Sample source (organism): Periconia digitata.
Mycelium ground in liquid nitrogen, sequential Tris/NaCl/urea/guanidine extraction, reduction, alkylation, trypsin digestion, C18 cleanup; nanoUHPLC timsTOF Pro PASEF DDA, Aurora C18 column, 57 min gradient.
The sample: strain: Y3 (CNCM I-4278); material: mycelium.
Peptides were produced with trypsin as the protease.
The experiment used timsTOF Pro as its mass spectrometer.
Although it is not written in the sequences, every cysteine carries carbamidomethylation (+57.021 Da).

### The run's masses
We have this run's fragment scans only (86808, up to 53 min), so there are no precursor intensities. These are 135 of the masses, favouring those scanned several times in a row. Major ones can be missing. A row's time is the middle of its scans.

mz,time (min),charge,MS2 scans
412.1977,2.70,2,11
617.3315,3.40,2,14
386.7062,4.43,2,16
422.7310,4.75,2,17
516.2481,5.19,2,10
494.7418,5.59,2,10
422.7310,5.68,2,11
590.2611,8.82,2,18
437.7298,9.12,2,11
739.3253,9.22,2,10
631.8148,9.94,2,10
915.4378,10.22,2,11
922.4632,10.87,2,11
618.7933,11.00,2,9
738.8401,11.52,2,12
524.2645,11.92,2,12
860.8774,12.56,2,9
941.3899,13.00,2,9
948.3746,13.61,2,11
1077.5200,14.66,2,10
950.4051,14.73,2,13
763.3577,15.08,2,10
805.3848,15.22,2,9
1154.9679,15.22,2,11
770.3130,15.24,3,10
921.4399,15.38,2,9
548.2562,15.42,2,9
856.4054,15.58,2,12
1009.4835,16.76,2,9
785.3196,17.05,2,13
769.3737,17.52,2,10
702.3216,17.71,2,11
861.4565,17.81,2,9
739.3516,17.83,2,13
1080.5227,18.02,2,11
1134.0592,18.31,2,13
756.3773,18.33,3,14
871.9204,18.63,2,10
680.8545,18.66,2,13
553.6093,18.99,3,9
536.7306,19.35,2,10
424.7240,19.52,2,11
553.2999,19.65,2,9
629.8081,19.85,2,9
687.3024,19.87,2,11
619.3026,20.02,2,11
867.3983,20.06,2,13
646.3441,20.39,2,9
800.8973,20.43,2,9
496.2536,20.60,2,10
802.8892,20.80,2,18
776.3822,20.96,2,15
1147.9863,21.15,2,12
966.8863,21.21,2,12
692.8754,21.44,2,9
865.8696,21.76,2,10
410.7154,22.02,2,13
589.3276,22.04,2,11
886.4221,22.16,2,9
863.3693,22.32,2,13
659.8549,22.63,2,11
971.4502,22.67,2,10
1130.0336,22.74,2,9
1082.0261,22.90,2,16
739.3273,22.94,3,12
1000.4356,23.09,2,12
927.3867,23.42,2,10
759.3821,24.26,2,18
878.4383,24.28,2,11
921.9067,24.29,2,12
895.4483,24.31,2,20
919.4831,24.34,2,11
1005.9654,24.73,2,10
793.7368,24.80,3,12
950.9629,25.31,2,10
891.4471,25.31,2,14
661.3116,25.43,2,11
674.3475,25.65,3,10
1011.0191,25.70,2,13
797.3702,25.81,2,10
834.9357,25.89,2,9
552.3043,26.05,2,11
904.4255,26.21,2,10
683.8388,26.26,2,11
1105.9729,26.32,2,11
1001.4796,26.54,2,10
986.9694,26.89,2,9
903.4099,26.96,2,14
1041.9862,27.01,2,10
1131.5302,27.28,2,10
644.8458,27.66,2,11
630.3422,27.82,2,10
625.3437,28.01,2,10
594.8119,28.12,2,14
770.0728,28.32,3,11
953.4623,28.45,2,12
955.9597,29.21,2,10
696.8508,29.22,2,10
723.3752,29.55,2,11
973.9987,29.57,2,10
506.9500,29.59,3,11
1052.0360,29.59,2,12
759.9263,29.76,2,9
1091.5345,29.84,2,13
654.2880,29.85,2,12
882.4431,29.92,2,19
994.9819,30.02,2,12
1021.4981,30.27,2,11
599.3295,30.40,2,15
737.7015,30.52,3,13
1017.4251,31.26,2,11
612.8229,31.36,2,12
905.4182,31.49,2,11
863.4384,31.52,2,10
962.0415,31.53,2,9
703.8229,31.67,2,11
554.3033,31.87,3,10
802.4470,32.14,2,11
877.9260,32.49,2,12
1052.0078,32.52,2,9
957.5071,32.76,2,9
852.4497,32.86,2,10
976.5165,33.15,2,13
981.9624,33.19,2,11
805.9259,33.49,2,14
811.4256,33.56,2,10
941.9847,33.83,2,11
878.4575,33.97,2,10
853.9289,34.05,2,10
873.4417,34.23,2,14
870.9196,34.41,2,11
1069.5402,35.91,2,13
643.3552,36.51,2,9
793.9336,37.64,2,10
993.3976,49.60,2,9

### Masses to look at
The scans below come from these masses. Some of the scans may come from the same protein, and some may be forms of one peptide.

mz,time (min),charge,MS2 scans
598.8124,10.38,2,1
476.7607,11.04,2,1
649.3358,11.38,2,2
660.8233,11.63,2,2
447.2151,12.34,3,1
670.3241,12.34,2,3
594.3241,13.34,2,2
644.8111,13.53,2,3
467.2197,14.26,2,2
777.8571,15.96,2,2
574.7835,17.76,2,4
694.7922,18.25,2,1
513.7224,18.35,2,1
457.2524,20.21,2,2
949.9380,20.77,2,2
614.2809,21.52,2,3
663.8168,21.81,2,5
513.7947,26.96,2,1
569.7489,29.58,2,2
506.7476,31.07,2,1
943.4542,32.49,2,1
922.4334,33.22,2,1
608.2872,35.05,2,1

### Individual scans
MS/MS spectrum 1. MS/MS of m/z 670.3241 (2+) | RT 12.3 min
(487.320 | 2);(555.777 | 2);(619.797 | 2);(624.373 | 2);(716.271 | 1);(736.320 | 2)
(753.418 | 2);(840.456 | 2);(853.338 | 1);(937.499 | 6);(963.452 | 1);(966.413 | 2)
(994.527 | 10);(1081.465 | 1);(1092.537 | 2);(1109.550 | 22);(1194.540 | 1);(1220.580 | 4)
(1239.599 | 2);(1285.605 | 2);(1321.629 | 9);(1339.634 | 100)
Possible identities:
1. TEDGPSEHLNIK: almost certain
Protein: Ubiquitin-like domain-containing protein (PDIGIT_LOCUS1900, A0A9W4U474)
Fragment ions: precursor+ at 1339.634 | y10+ at 1109.550 | y9+ at 994.527 | y8+ at 937.499 | y11-H2O+ at 1220.580 | y5+ at 624.373 | y7+ at 840.456 | y6+ at 753.418 | y4+ at 487.320 | b9+ at 966.413 | y11++ at 619.797 | y10-NH3+ at 1092.537 | b8+ at 853.338 | b7+ at 716.271

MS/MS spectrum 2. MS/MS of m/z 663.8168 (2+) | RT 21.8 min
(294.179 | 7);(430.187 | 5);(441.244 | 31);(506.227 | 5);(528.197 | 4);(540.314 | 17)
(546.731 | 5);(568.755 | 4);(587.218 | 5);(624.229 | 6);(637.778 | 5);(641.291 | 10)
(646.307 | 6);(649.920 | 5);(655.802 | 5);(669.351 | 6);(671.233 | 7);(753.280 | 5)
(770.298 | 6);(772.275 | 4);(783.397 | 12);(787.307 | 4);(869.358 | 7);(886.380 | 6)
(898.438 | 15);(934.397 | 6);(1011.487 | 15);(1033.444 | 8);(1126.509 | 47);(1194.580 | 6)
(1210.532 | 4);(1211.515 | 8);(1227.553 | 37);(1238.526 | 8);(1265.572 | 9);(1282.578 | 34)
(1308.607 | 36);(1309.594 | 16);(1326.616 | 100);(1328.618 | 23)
Possible identities:
1. VTDNNNEVFFK: almost certain
Protein: Ubiquitin-like domain-containing protein (PDIGIT_LOCUS1900, A0A9W4U474)
Fragment ions: precursor+ at 1326.616 | y9+ at 1126.509 | y10+ at 1227.553 | y3+ at 441.244 | y4+ at 540.314 | y8+ at 1011.487 | y6+ at 783.397 | b9+ at 1033.444 | y2+ at 294.179 | b8-NH3+ at 869.358 | b8+ at 886.380 | b7-NH3+ at 770.298 | y5+ at 669.351 | b4+ at 430.187 | y10-NH3+ at 1210.532 | b7+ at 787.307

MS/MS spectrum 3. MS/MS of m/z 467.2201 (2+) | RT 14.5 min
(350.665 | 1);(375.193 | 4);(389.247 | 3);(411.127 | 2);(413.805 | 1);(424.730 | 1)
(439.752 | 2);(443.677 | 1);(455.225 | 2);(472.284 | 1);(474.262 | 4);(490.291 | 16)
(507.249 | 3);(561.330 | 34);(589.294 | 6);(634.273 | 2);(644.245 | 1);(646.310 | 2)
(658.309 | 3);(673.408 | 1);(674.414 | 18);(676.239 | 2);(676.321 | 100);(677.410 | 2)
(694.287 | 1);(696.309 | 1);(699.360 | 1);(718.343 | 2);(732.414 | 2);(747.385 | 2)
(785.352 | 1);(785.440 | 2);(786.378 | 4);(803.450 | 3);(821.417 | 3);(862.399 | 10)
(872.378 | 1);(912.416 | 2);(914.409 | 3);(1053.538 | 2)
Possible identities:
1. AWSDVAER: almost certain
Protein: Carboxypeptidase M14B (PDIGIT_LOCUS14607, A0A9W4USS7)
Fragment ions: y6+ at 676.321 | y7+ at 862.399 | y5+ at 589.294 | y4+ at 474.262 | y3+ at 375.193 | y6-H2O+ at 658.309

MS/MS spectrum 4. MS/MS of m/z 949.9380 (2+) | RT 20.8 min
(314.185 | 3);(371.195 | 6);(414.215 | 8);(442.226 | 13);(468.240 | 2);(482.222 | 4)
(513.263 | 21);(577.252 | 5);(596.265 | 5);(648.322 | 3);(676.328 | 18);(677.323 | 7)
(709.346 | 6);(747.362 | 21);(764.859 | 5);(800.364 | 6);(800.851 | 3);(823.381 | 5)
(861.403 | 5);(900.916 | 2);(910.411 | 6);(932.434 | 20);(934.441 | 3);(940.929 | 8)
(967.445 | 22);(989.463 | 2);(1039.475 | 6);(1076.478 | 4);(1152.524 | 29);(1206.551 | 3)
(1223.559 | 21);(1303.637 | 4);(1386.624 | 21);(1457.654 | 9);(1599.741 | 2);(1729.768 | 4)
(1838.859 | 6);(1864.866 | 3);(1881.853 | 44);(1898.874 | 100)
Possible identities:
1. AVEAAAYANAGSNINDGYK: almost certain
Protein: Transcription elongation factor (PDIGIT_LOCUS4630, A0A9W4UAX7)
Fragment ions: precursor+ at 1898.874 | y11+ at 1152.524 | y9+ at 967.445 | y12+ at 1223.559 | b6+ at 513.263 | b8+ at 747.362 | y13+ at 1386.624 | b10+ at 932.434 | b7+ at 676.328 | b5+ at 442.226 | y14+ at 1457.654 | precursor-H2O++ at 940.929 | b4+ at 371.195 | y6+ at 709.346 | y16++ at 800.364 | y8+ at 910.411 | b9+ at 861.403 | y15++ at 764.859 | y5+ at 596.265 | y7+ at 823.381 | y4+ at 482.222 | b14+ at 1303.637 | b12+ at 1076.478 | y12-NH3+ at 1206.551 | b11+ at 989.463 | y16+ at 1599.741

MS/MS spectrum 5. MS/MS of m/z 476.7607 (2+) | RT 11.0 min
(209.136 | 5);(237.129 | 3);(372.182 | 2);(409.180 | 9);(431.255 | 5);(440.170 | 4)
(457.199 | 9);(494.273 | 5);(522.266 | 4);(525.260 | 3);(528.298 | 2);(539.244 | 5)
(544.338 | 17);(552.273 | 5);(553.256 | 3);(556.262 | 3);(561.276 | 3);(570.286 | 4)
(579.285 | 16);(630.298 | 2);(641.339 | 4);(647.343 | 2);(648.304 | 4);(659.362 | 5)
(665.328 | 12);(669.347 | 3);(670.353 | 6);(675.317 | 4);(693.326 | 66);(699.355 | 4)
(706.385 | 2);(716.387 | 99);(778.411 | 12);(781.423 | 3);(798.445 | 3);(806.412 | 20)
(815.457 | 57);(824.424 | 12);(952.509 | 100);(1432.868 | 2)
Possible identities:
1. HVGDLGNIK: almost certain
Protein: Superoxide dismutase [Cu-Zn] (PDIGIT_LOCUS14028, A0A9W4UUZ0)
Fragment ions: precursor+ at 952.509 | y7+ at 716.387 | b7+ at 693.326 | y8+ at 815.457 | b8+ at 806.412 | y5+ at 544.338 | b6+ at 579.285 | a7+ at 665.328 | a8+ at 778.411 | b4+ at 409.180 | a2+ at 209.136 | y4+ at 431.255 | y6+ at 659.362 | b7-H2O+ at 675.317 | b5+ at 522.266 | y7-NH3+ at 699.355 | b6-H2O+ at 561.276 | b2+ at 237.129

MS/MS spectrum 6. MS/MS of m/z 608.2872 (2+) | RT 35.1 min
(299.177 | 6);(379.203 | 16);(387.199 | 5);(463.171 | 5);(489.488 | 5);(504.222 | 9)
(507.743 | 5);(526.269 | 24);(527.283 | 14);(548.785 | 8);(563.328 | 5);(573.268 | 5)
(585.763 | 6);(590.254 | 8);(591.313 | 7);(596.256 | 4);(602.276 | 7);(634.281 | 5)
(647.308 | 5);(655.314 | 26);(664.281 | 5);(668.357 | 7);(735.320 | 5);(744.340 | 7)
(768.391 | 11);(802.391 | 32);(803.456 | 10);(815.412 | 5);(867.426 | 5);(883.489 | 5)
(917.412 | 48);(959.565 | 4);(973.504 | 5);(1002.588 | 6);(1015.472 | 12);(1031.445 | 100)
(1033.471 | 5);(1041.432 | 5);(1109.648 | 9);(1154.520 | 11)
Possible identities:
1. ALNDFEFFGR: almost certain
Protein: RRM domain-containing protein (PDIGIT_LOCUS14692, A0A9W4XUU8)
Fragment ions: y8+ at 1031.445 | y7+ at 917.412 | y6+ at 802.391 | y5+ at 655.314 | y4+ at 526.269 | y3+ at 379.203 | b3+ at 299.177

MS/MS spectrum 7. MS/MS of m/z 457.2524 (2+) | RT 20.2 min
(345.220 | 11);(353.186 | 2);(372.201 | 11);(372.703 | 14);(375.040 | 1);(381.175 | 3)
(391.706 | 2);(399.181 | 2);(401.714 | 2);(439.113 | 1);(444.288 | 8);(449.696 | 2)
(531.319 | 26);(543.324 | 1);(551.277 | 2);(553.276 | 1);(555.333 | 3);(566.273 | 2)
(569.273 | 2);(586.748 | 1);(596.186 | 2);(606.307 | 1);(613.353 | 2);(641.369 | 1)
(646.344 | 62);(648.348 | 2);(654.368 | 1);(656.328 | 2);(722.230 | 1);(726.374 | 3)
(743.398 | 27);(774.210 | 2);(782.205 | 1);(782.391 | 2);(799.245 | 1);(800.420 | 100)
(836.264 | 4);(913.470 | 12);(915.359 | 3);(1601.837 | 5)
Possible identities:
1. IGPDSVIGR: almost certain
Protein: Superoxide dismutase [Cu-Zn] (PDIGIT_LOCUS14028, A0A9W4UUZ0)
Fragment ions: y8+ at 800.420 | y6+ at 646.344 | y7+ at 743.398 | y5+ at 531.319 | y3+ at 345.220 | y7++ at 372.201 | y4+ at 444.288 | y7-NH3+ at 726.374 | y8-H2O++ at 391.706 | int(PDSV) at 399.181 | b6-H2O+ at 551.277

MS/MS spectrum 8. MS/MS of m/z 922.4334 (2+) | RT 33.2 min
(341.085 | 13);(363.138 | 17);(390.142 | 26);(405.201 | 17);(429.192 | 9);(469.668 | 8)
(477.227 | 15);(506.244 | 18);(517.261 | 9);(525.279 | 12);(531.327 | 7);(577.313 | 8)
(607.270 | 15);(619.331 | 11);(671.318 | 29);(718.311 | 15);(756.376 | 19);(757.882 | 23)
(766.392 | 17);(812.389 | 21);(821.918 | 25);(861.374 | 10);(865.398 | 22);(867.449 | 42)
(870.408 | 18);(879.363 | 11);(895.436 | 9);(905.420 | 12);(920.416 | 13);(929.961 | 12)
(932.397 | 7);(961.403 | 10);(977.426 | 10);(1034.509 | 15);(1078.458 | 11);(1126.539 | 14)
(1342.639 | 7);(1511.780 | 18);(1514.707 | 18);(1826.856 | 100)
Possible identities:
1. NSMGLSQCVTFLTETR: highly likely
Protein: Carboxypeptidase M14B (PDIGIT_LOCUS14607, A0A9W4USS7)
Fragment ions: y7+ at 867.449 | y11++ at 671.318 | b4+ at 390.142 | y15++ at 865.398 | y13++ at 756.376 | y4+ at 506.244 | y6+ at 766.392 | y3+ at 405.201 | b7+ at 718.311 | y9+ at 1126.539 | y5+ at 619.331 | b10+ at 1078.458 | b9+ at 977.426

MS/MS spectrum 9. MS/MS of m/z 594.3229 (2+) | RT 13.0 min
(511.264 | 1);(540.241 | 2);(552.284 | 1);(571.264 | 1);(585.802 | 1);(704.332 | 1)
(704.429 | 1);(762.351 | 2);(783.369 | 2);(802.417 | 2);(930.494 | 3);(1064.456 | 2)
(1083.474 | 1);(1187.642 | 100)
Possible identities:
1. TRPEGYVIPR: about even
Protein: Carboxypeptidase M14B (PDIGIT_LOCUS14607, A0A9W4USS7), if the peptide is right
Fragment ions: y8+ at 930.494 | b6+ at 704.332

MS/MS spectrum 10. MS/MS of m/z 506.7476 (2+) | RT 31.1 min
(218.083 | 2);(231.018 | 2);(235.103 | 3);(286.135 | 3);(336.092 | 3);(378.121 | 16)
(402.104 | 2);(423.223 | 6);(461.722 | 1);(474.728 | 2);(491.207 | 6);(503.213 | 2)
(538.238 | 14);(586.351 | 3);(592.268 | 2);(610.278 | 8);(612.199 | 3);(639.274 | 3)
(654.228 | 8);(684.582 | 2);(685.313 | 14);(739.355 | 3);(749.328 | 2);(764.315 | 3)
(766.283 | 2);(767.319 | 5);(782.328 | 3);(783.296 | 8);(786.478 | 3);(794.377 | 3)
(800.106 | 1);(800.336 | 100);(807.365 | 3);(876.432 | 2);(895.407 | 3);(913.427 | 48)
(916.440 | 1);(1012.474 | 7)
Possible identities:
1. VLDFDFEK: almost certain
Protein: Cysteine proteinase (PDIGIT_LOCUS14950, A0A9W4XV19)
Fragment ions: y6+ at 800.336 | y7+ at 913.427 | y5+ at 685.313 | y3+ at 423.223 | y6-H2O+ at 782.328 | y7-H2O+ at 895.407

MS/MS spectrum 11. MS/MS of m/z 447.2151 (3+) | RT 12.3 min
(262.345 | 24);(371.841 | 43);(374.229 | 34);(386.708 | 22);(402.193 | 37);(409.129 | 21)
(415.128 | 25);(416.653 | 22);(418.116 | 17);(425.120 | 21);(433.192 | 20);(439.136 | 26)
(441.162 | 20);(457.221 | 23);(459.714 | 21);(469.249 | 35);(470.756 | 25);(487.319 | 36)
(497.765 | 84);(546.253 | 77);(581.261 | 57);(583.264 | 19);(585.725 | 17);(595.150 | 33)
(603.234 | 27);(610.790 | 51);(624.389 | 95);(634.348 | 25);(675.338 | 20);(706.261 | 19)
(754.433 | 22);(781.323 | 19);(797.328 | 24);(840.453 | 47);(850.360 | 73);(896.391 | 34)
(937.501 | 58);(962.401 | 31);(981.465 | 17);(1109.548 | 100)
The same neutral mass as scan 1, in a different charge state and at about the same time. Shared peaks include that scan's y4+, y7+, y8+ and y10+.
Possible identities:
1. TEDGPSEHLNIK: almost certain
Protein: Ubiquitin-like domain-containing protein (PDIGIT_LOCUS1900, A0A9W4U474)
Fragment ions: y10+ at 1109.548 | y9++ at 497.765 | y8+ at 937.501 | y11-H2O++ at 610.790 | y7+ at 840.453 | y4+ at 487.319

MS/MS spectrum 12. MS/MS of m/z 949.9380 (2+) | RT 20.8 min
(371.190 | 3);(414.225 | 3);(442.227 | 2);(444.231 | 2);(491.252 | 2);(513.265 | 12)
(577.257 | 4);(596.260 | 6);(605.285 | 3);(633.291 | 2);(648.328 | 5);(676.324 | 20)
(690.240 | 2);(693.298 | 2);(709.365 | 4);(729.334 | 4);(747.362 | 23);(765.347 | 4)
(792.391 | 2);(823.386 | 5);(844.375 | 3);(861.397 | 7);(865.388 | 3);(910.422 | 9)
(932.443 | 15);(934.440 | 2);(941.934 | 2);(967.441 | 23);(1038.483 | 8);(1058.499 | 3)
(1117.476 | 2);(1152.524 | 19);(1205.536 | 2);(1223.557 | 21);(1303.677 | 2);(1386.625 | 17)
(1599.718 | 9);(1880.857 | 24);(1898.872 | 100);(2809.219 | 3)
The same precursor as scan 4 and at about the same time. The peaks in common include that scan's y5+, y7+, y8+, y9+, y11+, y12+, y13+ and y16+.
Possible identities:
1. AVEAAAYANAGSNINDGYK: almost certain
Protein: Transcription elongation factor (PDIGIT_LOCUS4630, A0A9W4UAX7)
Fragment ions: precursor+ at 1898.872 | b8+ at 747.362 | y9+ at 967.441 | y12+ at 1223.557 | b7+ at 676.324 | y11+ at 1152.524 | y13+ at 1386.625 | b10+ at 932.443 | b6+ at 513.265 | y16+ at 1599.718 | y8+ at 910.422 | y10+ at 1038.483 | b9+ at 861.397 | y5+ at 596.260 | y7+ at 823.386 | a7+ at 648.328 | y14++ at 729.334 | b9-NH3+ at 844.375 | b12-H2O+ at 1058.499 | b4+ at 371.190 | b5+ at 442.227 | y12-H2O+ at 1205.536

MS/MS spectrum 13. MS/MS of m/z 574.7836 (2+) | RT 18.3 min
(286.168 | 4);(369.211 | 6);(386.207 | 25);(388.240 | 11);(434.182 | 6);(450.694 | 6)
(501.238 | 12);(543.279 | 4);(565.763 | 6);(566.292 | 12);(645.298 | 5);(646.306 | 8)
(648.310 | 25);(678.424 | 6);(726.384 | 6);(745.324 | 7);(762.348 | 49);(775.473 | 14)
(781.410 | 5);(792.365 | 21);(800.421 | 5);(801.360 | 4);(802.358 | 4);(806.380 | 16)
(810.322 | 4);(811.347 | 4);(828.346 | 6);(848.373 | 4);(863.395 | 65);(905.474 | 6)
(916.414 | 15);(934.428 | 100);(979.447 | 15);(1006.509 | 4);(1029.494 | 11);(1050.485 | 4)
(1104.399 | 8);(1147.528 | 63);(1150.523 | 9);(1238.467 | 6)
Possible identities:
1. TLATNFDPNR: almost certain
Protein: Carboxypeptidase M14B (PDIGIT_LOCUS14607, A0A9W4USS7)
Fragment ions: y8+ at 934.428 | y7+ at 863.395 | y6+ at 762.348 | y5+ at 648.310 | y3+ at 386.207 | y8-H2O+ at 916.414 | y4+ at 501.238 | y9-H2O+ at 1029.494 | y6-NH3+ at 745.324 | b4-H2O+ at 369.211

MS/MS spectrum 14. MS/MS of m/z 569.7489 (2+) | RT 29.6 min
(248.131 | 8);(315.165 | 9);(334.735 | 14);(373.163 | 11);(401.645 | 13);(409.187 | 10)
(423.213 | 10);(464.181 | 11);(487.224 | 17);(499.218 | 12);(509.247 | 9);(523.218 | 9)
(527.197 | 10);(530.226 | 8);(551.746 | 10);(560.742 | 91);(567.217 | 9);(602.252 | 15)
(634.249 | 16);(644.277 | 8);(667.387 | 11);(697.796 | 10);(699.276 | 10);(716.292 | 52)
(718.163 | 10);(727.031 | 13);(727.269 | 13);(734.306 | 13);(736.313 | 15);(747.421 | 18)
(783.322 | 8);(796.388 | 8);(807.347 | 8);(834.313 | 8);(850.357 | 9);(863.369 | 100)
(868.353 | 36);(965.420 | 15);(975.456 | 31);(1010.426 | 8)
Possible identities:
1. QFFNDFSPH: almost certain
Protein: Carboxypeptidase M14B (PDIGIT_LOCUS14607, A0A9W4USS7)
Fragment ions: y7+ at 863.369 | precursor-H2O++ at 560.742 | y6+ at 716.292 | b7-H2O+ at 868.353 | y4+ at 487.224 | b5-H2O+ at 634.249 | y5+ at 602.252 | y8+ at 1010.426

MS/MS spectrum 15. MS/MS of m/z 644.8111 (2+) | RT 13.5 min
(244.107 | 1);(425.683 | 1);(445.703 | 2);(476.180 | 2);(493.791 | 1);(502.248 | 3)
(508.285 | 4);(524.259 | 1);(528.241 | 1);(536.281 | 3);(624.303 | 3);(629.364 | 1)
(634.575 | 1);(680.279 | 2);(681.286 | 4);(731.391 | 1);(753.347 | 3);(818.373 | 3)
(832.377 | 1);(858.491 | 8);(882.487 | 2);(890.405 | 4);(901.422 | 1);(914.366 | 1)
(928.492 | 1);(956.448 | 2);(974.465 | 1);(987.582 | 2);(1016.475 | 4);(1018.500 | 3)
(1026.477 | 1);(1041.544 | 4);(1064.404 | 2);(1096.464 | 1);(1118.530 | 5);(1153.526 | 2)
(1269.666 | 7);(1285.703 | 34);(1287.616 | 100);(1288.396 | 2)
Possible identities:
1. AVDLHEYGAASR: highly likely
Protein: Carboxypeptidase M14B (PDIGIT_LOCUS14607, A0A9W4USS7)
Fragment ions: y10+ at 1118.530 | y8+ at 890.405 | a5+ at 508.285 | y6+ at 624.303 | y7+ at 753.347 | b5+ at 536.281 | y9++ at 502.248 | y8++ at 445.703 | b9+ at 956.448

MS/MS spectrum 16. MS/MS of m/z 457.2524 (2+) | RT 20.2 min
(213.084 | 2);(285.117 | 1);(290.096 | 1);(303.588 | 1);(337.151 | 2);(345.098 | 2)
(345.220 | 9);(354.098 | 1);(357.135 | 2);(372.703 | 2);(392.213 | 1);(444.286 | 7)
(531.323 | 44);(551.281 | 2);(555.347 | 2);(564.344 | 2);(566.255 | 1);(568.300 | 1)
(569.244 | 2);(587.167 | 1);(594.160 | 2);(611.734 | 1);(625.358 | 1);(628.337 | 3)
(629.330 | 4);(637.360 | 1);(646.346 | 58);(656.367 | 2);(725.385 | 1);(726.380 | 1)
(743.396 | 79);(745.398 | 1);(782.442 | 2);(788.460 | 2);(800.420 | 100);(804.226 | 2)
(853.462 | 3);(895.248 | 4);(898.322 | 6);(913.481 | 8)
Same precursor as scan 7 and at about the same time. Recurring here: that scan's y3+, y4+, y5+, y6+, y7+ and y8+.
Possible identities:
1. IGPDSVIGR: almost certain
Protein: Superoxide dismutase [Cu-Zn] (PDIGIT_LOCUS14028, A0A9W4UUZ0)
Fragment ions: y8+ at 800.420 | y7+ at 743.396 | y6+ at 646.346 | y5+ at 531.323 | y3+ at 345.220 | y4+ at 444.286 | y6-NH3+ at 629.330 | y6-H2O+ at 628.337 | int(PD) at 213.084 | int(GPDS) at 357.135 | b6-H2O+ at 551.281 | y7-NH3+ at 726.380 | y7-H2O+ at 725.385

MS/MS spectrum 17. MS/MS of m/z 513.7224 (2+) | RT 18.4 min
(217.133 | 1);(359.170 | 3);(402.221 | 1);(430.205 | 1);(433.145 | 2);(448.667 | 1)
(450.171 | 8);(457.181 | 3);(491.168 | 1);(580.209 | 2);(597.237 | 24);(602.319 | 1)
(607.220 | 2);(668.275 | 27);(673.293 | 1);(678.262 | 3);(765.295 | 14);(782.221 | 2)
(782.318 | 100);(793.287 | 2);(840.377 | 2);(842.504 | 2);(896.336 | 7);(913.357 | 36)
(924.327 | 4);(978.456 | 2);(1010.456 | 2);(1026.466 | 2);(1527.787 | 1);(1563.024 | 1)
Possible identities:
1. LMNAFCDR: almost certain
Protein: Ubiquitin-like domain-containing protein (PDIGIT_LOCUS1900, A0A9W4U474)
Fragment ions: y6+ at 782.318 | y7+ at 913.357 | y5+ at 668.275 | y4+ at 597.237 | y6-NH3+ at 765.295 | y3+ at 450.171 | y7-NH3+ at 896.336 | b3+ at 359.170 | y7++ at 457.181 | y3-NH3+ at 433.145 | y4-NH3+ at 580.209 | a2+ at 217.133 | b4+ at 430.205 | y7-NH3++ at 448.667

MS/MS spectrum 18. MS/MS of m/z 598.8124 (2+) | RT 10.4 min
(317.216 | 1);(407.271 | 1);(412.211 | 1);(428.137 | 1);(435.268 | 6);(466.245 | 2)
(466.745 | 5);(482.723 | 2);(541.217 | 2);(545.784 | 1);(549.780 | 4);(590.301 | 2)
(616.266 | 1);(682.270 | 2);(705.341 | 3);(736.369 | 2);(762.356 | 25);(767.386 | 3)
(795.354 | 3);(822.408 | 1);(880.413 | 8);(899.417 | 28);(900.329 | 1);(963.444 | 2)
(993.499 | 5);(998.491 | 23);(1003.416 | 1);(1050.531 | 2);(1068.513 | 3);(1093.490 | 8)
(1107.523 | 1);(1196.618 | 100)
Possible identities:
1. VVVHGGTDDLGK: almost certain
Protein: Superoxide dismutase [Cu-Zn] (PDIGIT_LOCUS14028, A0A9W4UUZ0)
Fragment ions: precursor+ at 1196.618 | y9+ at 899.417 | y8+ at 762.356 | y10+ at 998.491 | b9+ at 880.413 | b4+ at 435.268 | b10+ at 993.499 | y7+ at 705.341 | precursor-NH3++ at 590.301 | b11+ at 1050.531 | y3+ at 317.216

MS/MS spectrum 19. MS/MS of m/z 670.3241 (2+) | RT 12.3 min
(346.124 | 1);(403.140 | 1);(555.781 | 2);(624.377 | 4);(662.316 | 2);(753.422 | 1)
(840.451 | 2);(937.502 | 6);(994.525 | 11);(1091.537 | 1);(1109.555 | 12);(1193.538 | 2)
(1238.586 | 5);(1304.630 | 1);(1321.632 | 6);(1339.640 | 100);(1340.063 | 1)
The same precursor as scan 1 and at about the same time. The peaks in common include that scan's y5+, y6+, y7+, y8+, y9+ and y10+.
Possible identities:
1. TEDGPSEHLNIK: almost certain
Protein: Ubiquitin-like domain-containing protein (PDIGIT_LOCUS1900, A0A9W4U474)
Fragment ions: precursor+ at 1339.640 | y10+ at 1109.555 | y9+ at 994.525 | y8+ at 937.502 | y11+ at 1238.586 | y5+ at 624.377 | b11+ at 1193.538 | y7+ at 840.451 | b3+ at 346.124 | y10-H2O+ at 1091.537 | y6+ at 753.422 | b4+ at 403.140

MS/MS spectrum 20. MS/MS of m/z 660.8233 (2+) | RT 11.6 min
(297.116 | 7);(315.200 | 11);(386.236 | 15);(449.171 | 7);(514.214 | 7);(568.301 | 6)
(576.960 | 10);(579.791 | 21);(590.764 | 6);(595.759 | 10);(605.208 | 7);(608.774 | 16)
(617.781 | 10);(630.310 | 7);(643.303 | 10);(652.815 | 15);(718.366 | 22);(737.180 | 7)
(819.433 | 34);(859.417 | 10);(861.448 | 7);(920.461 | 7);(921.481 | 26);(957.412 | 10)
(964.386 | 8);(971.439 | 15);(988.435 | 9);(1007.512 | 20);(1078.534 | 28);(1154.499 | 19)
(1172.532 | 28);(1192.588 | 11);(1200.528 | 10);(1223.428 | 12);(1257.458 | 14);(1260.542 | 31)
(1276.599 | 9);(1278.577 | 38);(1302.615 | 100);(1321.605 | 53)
Possible identities:
1. QNASTTGFGAAPAK: highly likely
Protein: RRM domain-containing protein (PDIGIT_LOCUS14692, A0A9W4XUU8)
Fragment ions: y9+ at 819.433 | y12+ at 1078.534 | y11+ at 1007.512 | y4+ at 386.236 | y3+ at 315.200 | y13+ at 1192.588 | b11-H2O+ at 988.435 | y10+ at 920.461 | b3-NH3+ at 297.116

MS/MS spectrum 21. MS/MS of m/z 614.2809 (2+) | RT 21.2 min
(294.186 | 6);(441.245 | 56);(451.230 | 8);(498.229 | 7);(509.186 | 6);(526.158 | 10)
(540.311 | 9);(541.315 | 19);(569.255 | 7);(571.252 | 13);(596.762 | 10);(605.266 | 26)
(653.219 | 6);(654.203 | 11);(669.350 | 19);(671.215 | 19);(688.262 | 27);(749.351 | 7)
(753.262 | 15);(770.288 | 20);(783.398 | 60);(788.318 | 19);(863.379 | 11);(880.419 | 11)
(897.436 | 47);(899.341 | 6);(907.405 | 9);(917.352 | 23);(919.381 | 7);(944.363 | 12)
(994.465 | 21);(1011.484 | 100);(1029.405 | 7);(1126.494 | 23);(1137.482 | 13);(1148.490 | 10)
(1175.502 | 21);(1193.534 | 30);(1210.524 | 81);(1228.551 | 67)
Compared with scan 2, this peptide measures about 99.07 Da lighter. The peaks in common include scan 2's y2+, y3+, y4+, y5+, y6+, y8+ and y9+.
Possible identities:
1. TDNNNEVFFK: almost certain
Protein: Ubiquitin-like domain-containing protein (PDIGIT_LOCUS1900, A0A9W4U474)
Fragment ions: y8+ at 1011.484 | y6+ at 783.398 | y3+ at 441.245 | y7+ at 897.436 | b6+ at 688.262 | precursor-H2O++ at 605.266 | y9+ at 1126.494 | b8-NH3+ at 917.352 | y8-NH3+ at 994.465 | b7-NH3+ at 770.288 | y5+ at 669.350 | b6-NH3+ at 671.215 | y7-NH3+ at 880.419 | y4+ at 540.311 | y2+ at 294.186

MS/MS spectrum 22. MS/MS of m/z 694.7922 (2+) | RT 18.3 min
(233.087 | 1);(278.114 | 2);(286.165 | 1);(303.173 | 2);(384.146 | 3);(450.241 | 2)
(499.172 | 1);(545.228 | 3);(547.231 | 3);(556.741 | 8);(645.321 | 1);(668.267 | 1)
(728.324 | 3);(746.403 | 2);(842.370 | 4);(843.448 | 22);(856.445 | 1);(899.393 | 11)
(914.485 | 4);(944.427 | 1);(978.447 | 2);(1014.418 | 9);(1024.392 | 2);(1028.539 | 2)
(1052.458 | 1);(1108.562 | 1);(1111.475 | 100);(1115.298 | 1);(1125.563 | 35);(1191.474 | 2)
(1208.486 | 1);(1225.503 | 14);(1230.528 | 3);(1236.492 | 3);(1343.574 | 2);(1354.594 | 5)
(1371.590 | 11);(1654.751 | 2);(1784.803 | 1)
Possible identities:
1. YNPDGNDYFQR: almost certain
Protein: Carboxypeptidase M14B (PDIGIT_LOCUS14607, A0A9W4USS7)
Fragment ions: y9+ at 1111.475 | y10+ at 1225.503 | y7+ at 899.393 | y8+ at 1014.418 | y6+ at 842.370 | int(NPDG) at 384.146 | y5+ at 728.324 | y9-H2O++ at 547.231 | b2+ at 278.114 | y2+ at 303.173 | y3+ at 450.241 | y10-NH3+ at 1208.486 | int(PDGND) at 499.172

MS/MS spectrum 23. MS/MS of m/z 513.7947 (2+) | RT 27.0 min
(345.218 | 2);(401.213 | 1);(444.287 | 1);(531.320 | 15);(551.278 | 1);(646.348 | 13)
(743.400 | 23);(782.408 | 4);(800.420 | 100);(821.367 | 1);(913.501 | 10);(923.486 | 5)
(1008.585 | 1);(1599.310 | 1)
Compared with scan 7, the neutral mass is about 113.08 Da heavier. Shared peaks include that scan's y3+, y4+, y5+, y6+, y7+ and y8+.
Possible identities:
1. LIGPDSVIGR: almost certain
Protein: Superoxide dismutase [Cu-Zn] (PDIGIT_LOCUS14028, A0A9W4UUZ0)
Fragment ions: y8+ at 800.420 | y7+ at 743.400 | y5+ at 531.320 | y6+ at 646.348 | y9+ at 913.501 | y8-H2O+ at 782.408 | y3+ at 345.218 | y4+ at 444.287

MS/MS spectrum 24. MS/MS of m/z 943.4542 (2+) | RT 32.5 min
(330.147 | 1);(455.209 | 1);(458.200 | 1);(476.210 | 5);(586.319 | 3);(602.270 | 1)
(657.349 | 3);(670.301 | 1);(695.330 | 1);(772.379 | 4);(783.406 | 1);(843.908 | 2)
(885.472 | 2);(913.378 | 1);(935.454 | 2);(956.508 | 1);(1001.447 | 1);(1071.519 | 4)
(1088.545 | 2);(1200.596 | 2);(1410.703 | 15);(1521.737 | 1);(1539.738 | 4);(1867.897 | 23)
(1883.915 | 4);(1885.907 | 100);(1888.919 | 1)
Possible identities:
1. QAFEPLEDAIDAPSPASK: almost certain
Protein: Cysteine proteinase (PDIGIT_LOCUS14950, A0A9W4XV19)
Fragment ions: precursor+ at 1885.907 | y14+ at 1410.703 | b4+ at 476.210 | y8+ at 772.379 | y15+ at 1539.738 | y11+ at 1071.519 | y6+ at 586.319 | y7+ at 657.349 | y16++ at 843.908 | y9+ at 885.472 | y12+ at 1200.596 | b3-NH3+ at 330.147 | b4-H2O+ at 458.200 | b9+ at 1001.447 | b8-NH3+ at 913.378 | y10+ at 956.508 | int(PLED) at 455.209 | y15-H2O+ at 1521.737

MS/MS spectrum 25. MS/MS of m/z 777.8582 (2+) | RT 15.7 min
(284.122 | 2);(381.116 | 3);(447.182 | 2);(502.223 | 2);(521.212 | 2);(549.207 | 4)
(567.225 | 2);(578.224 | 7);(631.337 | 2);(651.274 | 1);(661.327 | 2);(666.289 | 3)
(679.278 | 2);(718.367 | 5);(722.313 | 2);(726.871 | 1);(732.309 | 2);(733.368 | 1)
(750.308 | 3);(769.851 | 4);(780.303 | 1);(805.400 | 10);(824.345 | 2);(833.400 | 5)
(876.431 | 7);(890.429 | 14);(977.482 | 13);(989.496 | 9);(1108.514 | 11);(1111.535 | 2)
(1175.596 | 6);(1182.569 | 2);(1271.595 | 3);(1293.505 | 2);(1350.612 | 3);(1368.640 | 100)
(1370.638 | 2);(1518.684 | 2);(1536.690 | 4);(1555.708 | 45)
Possible identities:
1. GEPYMTASSSSNPVK: almost certain
Protein: Carboxypeptidase M14B (PDIGIT_LOCUS14607, A0A9W4USS7)
Fragment ions: y13+ at 1368.640 | y10+ at 977.482 | y11+ at 1108.514 | y8+ at 805.400 | b5+ at 578.224 | y9+ at 876.431 | y7+ at 718.367 | b7+ at 750.308 | y12+ at 1271.595 | b4+ at 447.182 | b3+ at 284.122 | b6+ at 679.278 | y6+ at 631.337 | a7+ at 722.313 | a6+ at 651.274

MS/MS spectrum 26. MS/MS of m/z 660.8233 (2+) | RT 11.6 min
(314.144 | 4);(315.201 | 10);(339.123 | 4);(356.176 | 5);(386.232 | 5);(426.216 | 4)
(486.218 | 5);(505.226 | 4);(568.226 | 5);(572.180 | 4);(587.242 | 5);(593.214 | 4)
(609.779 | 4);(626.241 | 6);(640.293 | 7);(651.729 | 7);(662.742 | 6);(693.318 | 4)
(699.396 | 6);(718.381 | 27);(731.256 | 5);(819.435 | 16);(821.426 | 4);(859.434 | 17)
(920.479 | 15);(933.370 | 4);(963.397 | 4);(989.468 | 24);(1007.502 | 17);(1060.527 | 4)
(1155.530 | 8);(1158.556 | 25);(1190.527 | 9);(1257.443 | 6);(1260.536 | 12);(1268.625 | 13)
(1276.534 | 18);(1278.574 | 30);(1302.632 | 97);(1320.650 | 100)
The same precursor as scan 20 and at about the same time. The peaks in common include scan 20's y3+, y4+, y9+, y10+ and y11+.
Possible identities:
1. QNASTTGFGAAPAK: highly likely
Protein: RRM domain-containing protein (PDIGIT_LOCUS14692, A0A9W4XUU8)
Fragment ions: precursor+ at 1320.650 | y8+ at 718.381 | y11+ at 1007.502 | y9+ at 819.435 | y10+ at 920.479 | y3+ at 315.201 | y4+ at 386.232 | y12-H2O+ at 1060.527 | b3+ at 314.144

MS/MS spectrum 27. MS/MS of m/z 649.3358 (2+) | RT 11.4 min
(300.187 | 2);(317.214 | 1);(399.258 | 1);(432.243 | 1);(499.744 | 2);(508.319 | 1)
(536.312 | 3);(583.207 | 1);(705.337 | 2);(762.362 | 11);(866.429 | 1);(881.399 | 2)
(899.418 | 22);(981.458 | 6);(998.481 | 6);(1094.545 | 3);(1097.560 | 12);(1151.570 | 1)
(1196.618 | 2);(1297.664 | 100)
Relative to scan 18, the neutral mass is about 101.05 Da heavier. Shared peaks include that scan's y3+, y7+, y8+, y9+ and y10+. Shifted by that mass: that scan's b4+ to 536.312 (b5+ here), b9+ to 981.458 (b10+ here), b10+ to 1094.545 (b11+ here), b11+ to 1151.570 (b12+ here).
Possible identities:
1. TVVVHGGTDDLGK: almost certain
Protein: Superoxide dismutase [Cu-Zn] (PDIGIT_LOCUS14028, A0A9W4UUZ0)
Fragment ions: precursor+ at 1297.664 | y9+ at 899.418 | y11+ at 1097.560 | y8+ at 762.362 | y10+ at 998.481 | b10+ at 981.458 | b11+ at 1094.545 | b5+ at 536.312 | y10++ at 499.744 | y12+ at 1196.618 | y7+ at 705.337 | y9-H2O+ at 881.399 | b3+ at 300.187 | a5+ at 508.319 | y4+ at 432.243 | y3+ at 317.214 | b9+ at 866.429 | b4+ at 399.258 | b12+ at 1151.570

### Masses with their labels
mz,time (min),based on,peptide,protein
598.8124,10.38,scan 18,VVVHGGTDDLGK,Superoxide dismutase [Cu-Zn] (A0A9W4UUZ0)
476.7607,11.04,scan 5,HVGDLGNIK,Superoxide dismutase [Cu-Zn] (A0A9W4UUZ0)
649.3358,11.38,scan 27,TVVVHGGTDDLGK,Superoxide dismutase [Cu-Zn] (A0A9W4UUZ0)
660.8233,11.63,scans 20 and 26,QNASTTGFGAAPAK,RRM domain-containing protein (A0A9W4XUU8)
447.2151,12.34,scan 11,TEDGPSEHLNIK,Ubiquitin-like domain-containing protein (A0A9W4U474)
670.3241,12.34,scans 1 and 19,TEDGPSEHLNIK,Ubiquitin-like domain-containing protein (A0A9W4U474)
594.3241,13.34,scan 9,TRPEGYVIPR (uncertain),"Carboxypeptidase M14B (A0A9W4USS7), if the peptide is right"
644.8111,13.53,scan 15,AVDLHEYGAASR,Carboxypeptidase M14B (A0A9W4USS7)
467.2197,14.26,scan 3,AWSDVAER,Carboxypeptidase M14B (A0A9W4USS7)
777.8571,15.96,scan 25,GEPYMTASSSSNPVK,Carboxypeptidase M14B (A0A9W4USS7)
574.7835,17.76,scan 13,TLATNFDPNR,Carboxypeptidase M14B (A0A9W4USS7)
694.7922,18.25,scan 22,YNPDGNDYFQR,Carboxypeptidase M14B (A0A9W4USS7)
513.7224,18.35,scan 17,LMNAFCDR,Ubiquitin-like domain-containing protein (A0A9W4U474)
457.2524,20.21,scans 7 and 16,IGPDSVIGR,Superoxide dismutase [Cu-Zn] (A0A9W4UUZ0)
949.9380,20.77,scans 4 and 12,AVEAAAYANAGSNINDGYK,Transcription elongation factor (A0A9W4UAX7)
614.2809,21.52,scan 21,TDNNNEVFFK,Ubiquitin-like domain-containing protein (A0A9W4U474)
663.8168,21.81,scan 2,VTDNNNEVFFK,Ubiquitin-like domain-containing protein (A0A9W4U474)
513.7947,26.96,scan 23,LIGPDSVIGR,Superoxide dismutase [Cu-Zn] (A0A9W4UUZ0)
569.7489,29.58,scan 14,QFFNDFSPH,Carboxypeptidase M14B (A0A9W4USS7)
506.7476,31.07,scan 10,VLDFDFEK,Cysteine proteinase (A0A9W4XV19)
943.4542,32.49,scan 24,QAFEPLEDAIDAPSPASK,Cysteine proteinase (A0A9W4XV19)
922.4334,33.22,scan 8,NSMGLSQCVTFLTETR,Carboxypeptidase M14B (A0A9W4USS7)
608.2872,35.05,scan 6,ALNDFEFFGR,RRM domain-containing protein (A0A9W4XUU8)

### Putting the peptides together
- Scans 1, 2, 11, 17, 19 and 21: 4 peptides of Ubiquitin-like domain-containing protein (PDIGIT_LOCUS1900, A0A9W4U474). These scans cover residues 113-135 and 145-152 of its 196 residues.
- Scans 3, 8, 13, 14, 15, 22 and 25: 7 peptides of Carboxypeptidase M14B (PDIGIT_LOCUS14607, A0A9W4USS7). These scans cover residues 172-192, 207-215, 217-228, 276-290, 303-318 and 423-430 of its 532 residues. Scan 9 may belong here too.
- Scans 5, 7, 16, 18, 23 and 27: 5 peptides of Superoxide dismutase [Cu-Zn] (PDIGIT_LOCUS14028, A0A9W4UUZ0). These scans cover residues 81-89 and 107-129 of its 154 residues.
- Scans 6, 20 and 26: 2 peptides of RRM domain-containing protein (PDIGIT_LOCUS14692, A0A9W4XUU8). These scans cover residues 83-92 and 131-144 of its 197 residues.
- Scans 10 and 24: 2 peptides of Cysteine proteinase (PDIGIT_LOCUS14950, A0A9W4XV19). These scans cover residues 5-22 and 93-100 of its 548 residues.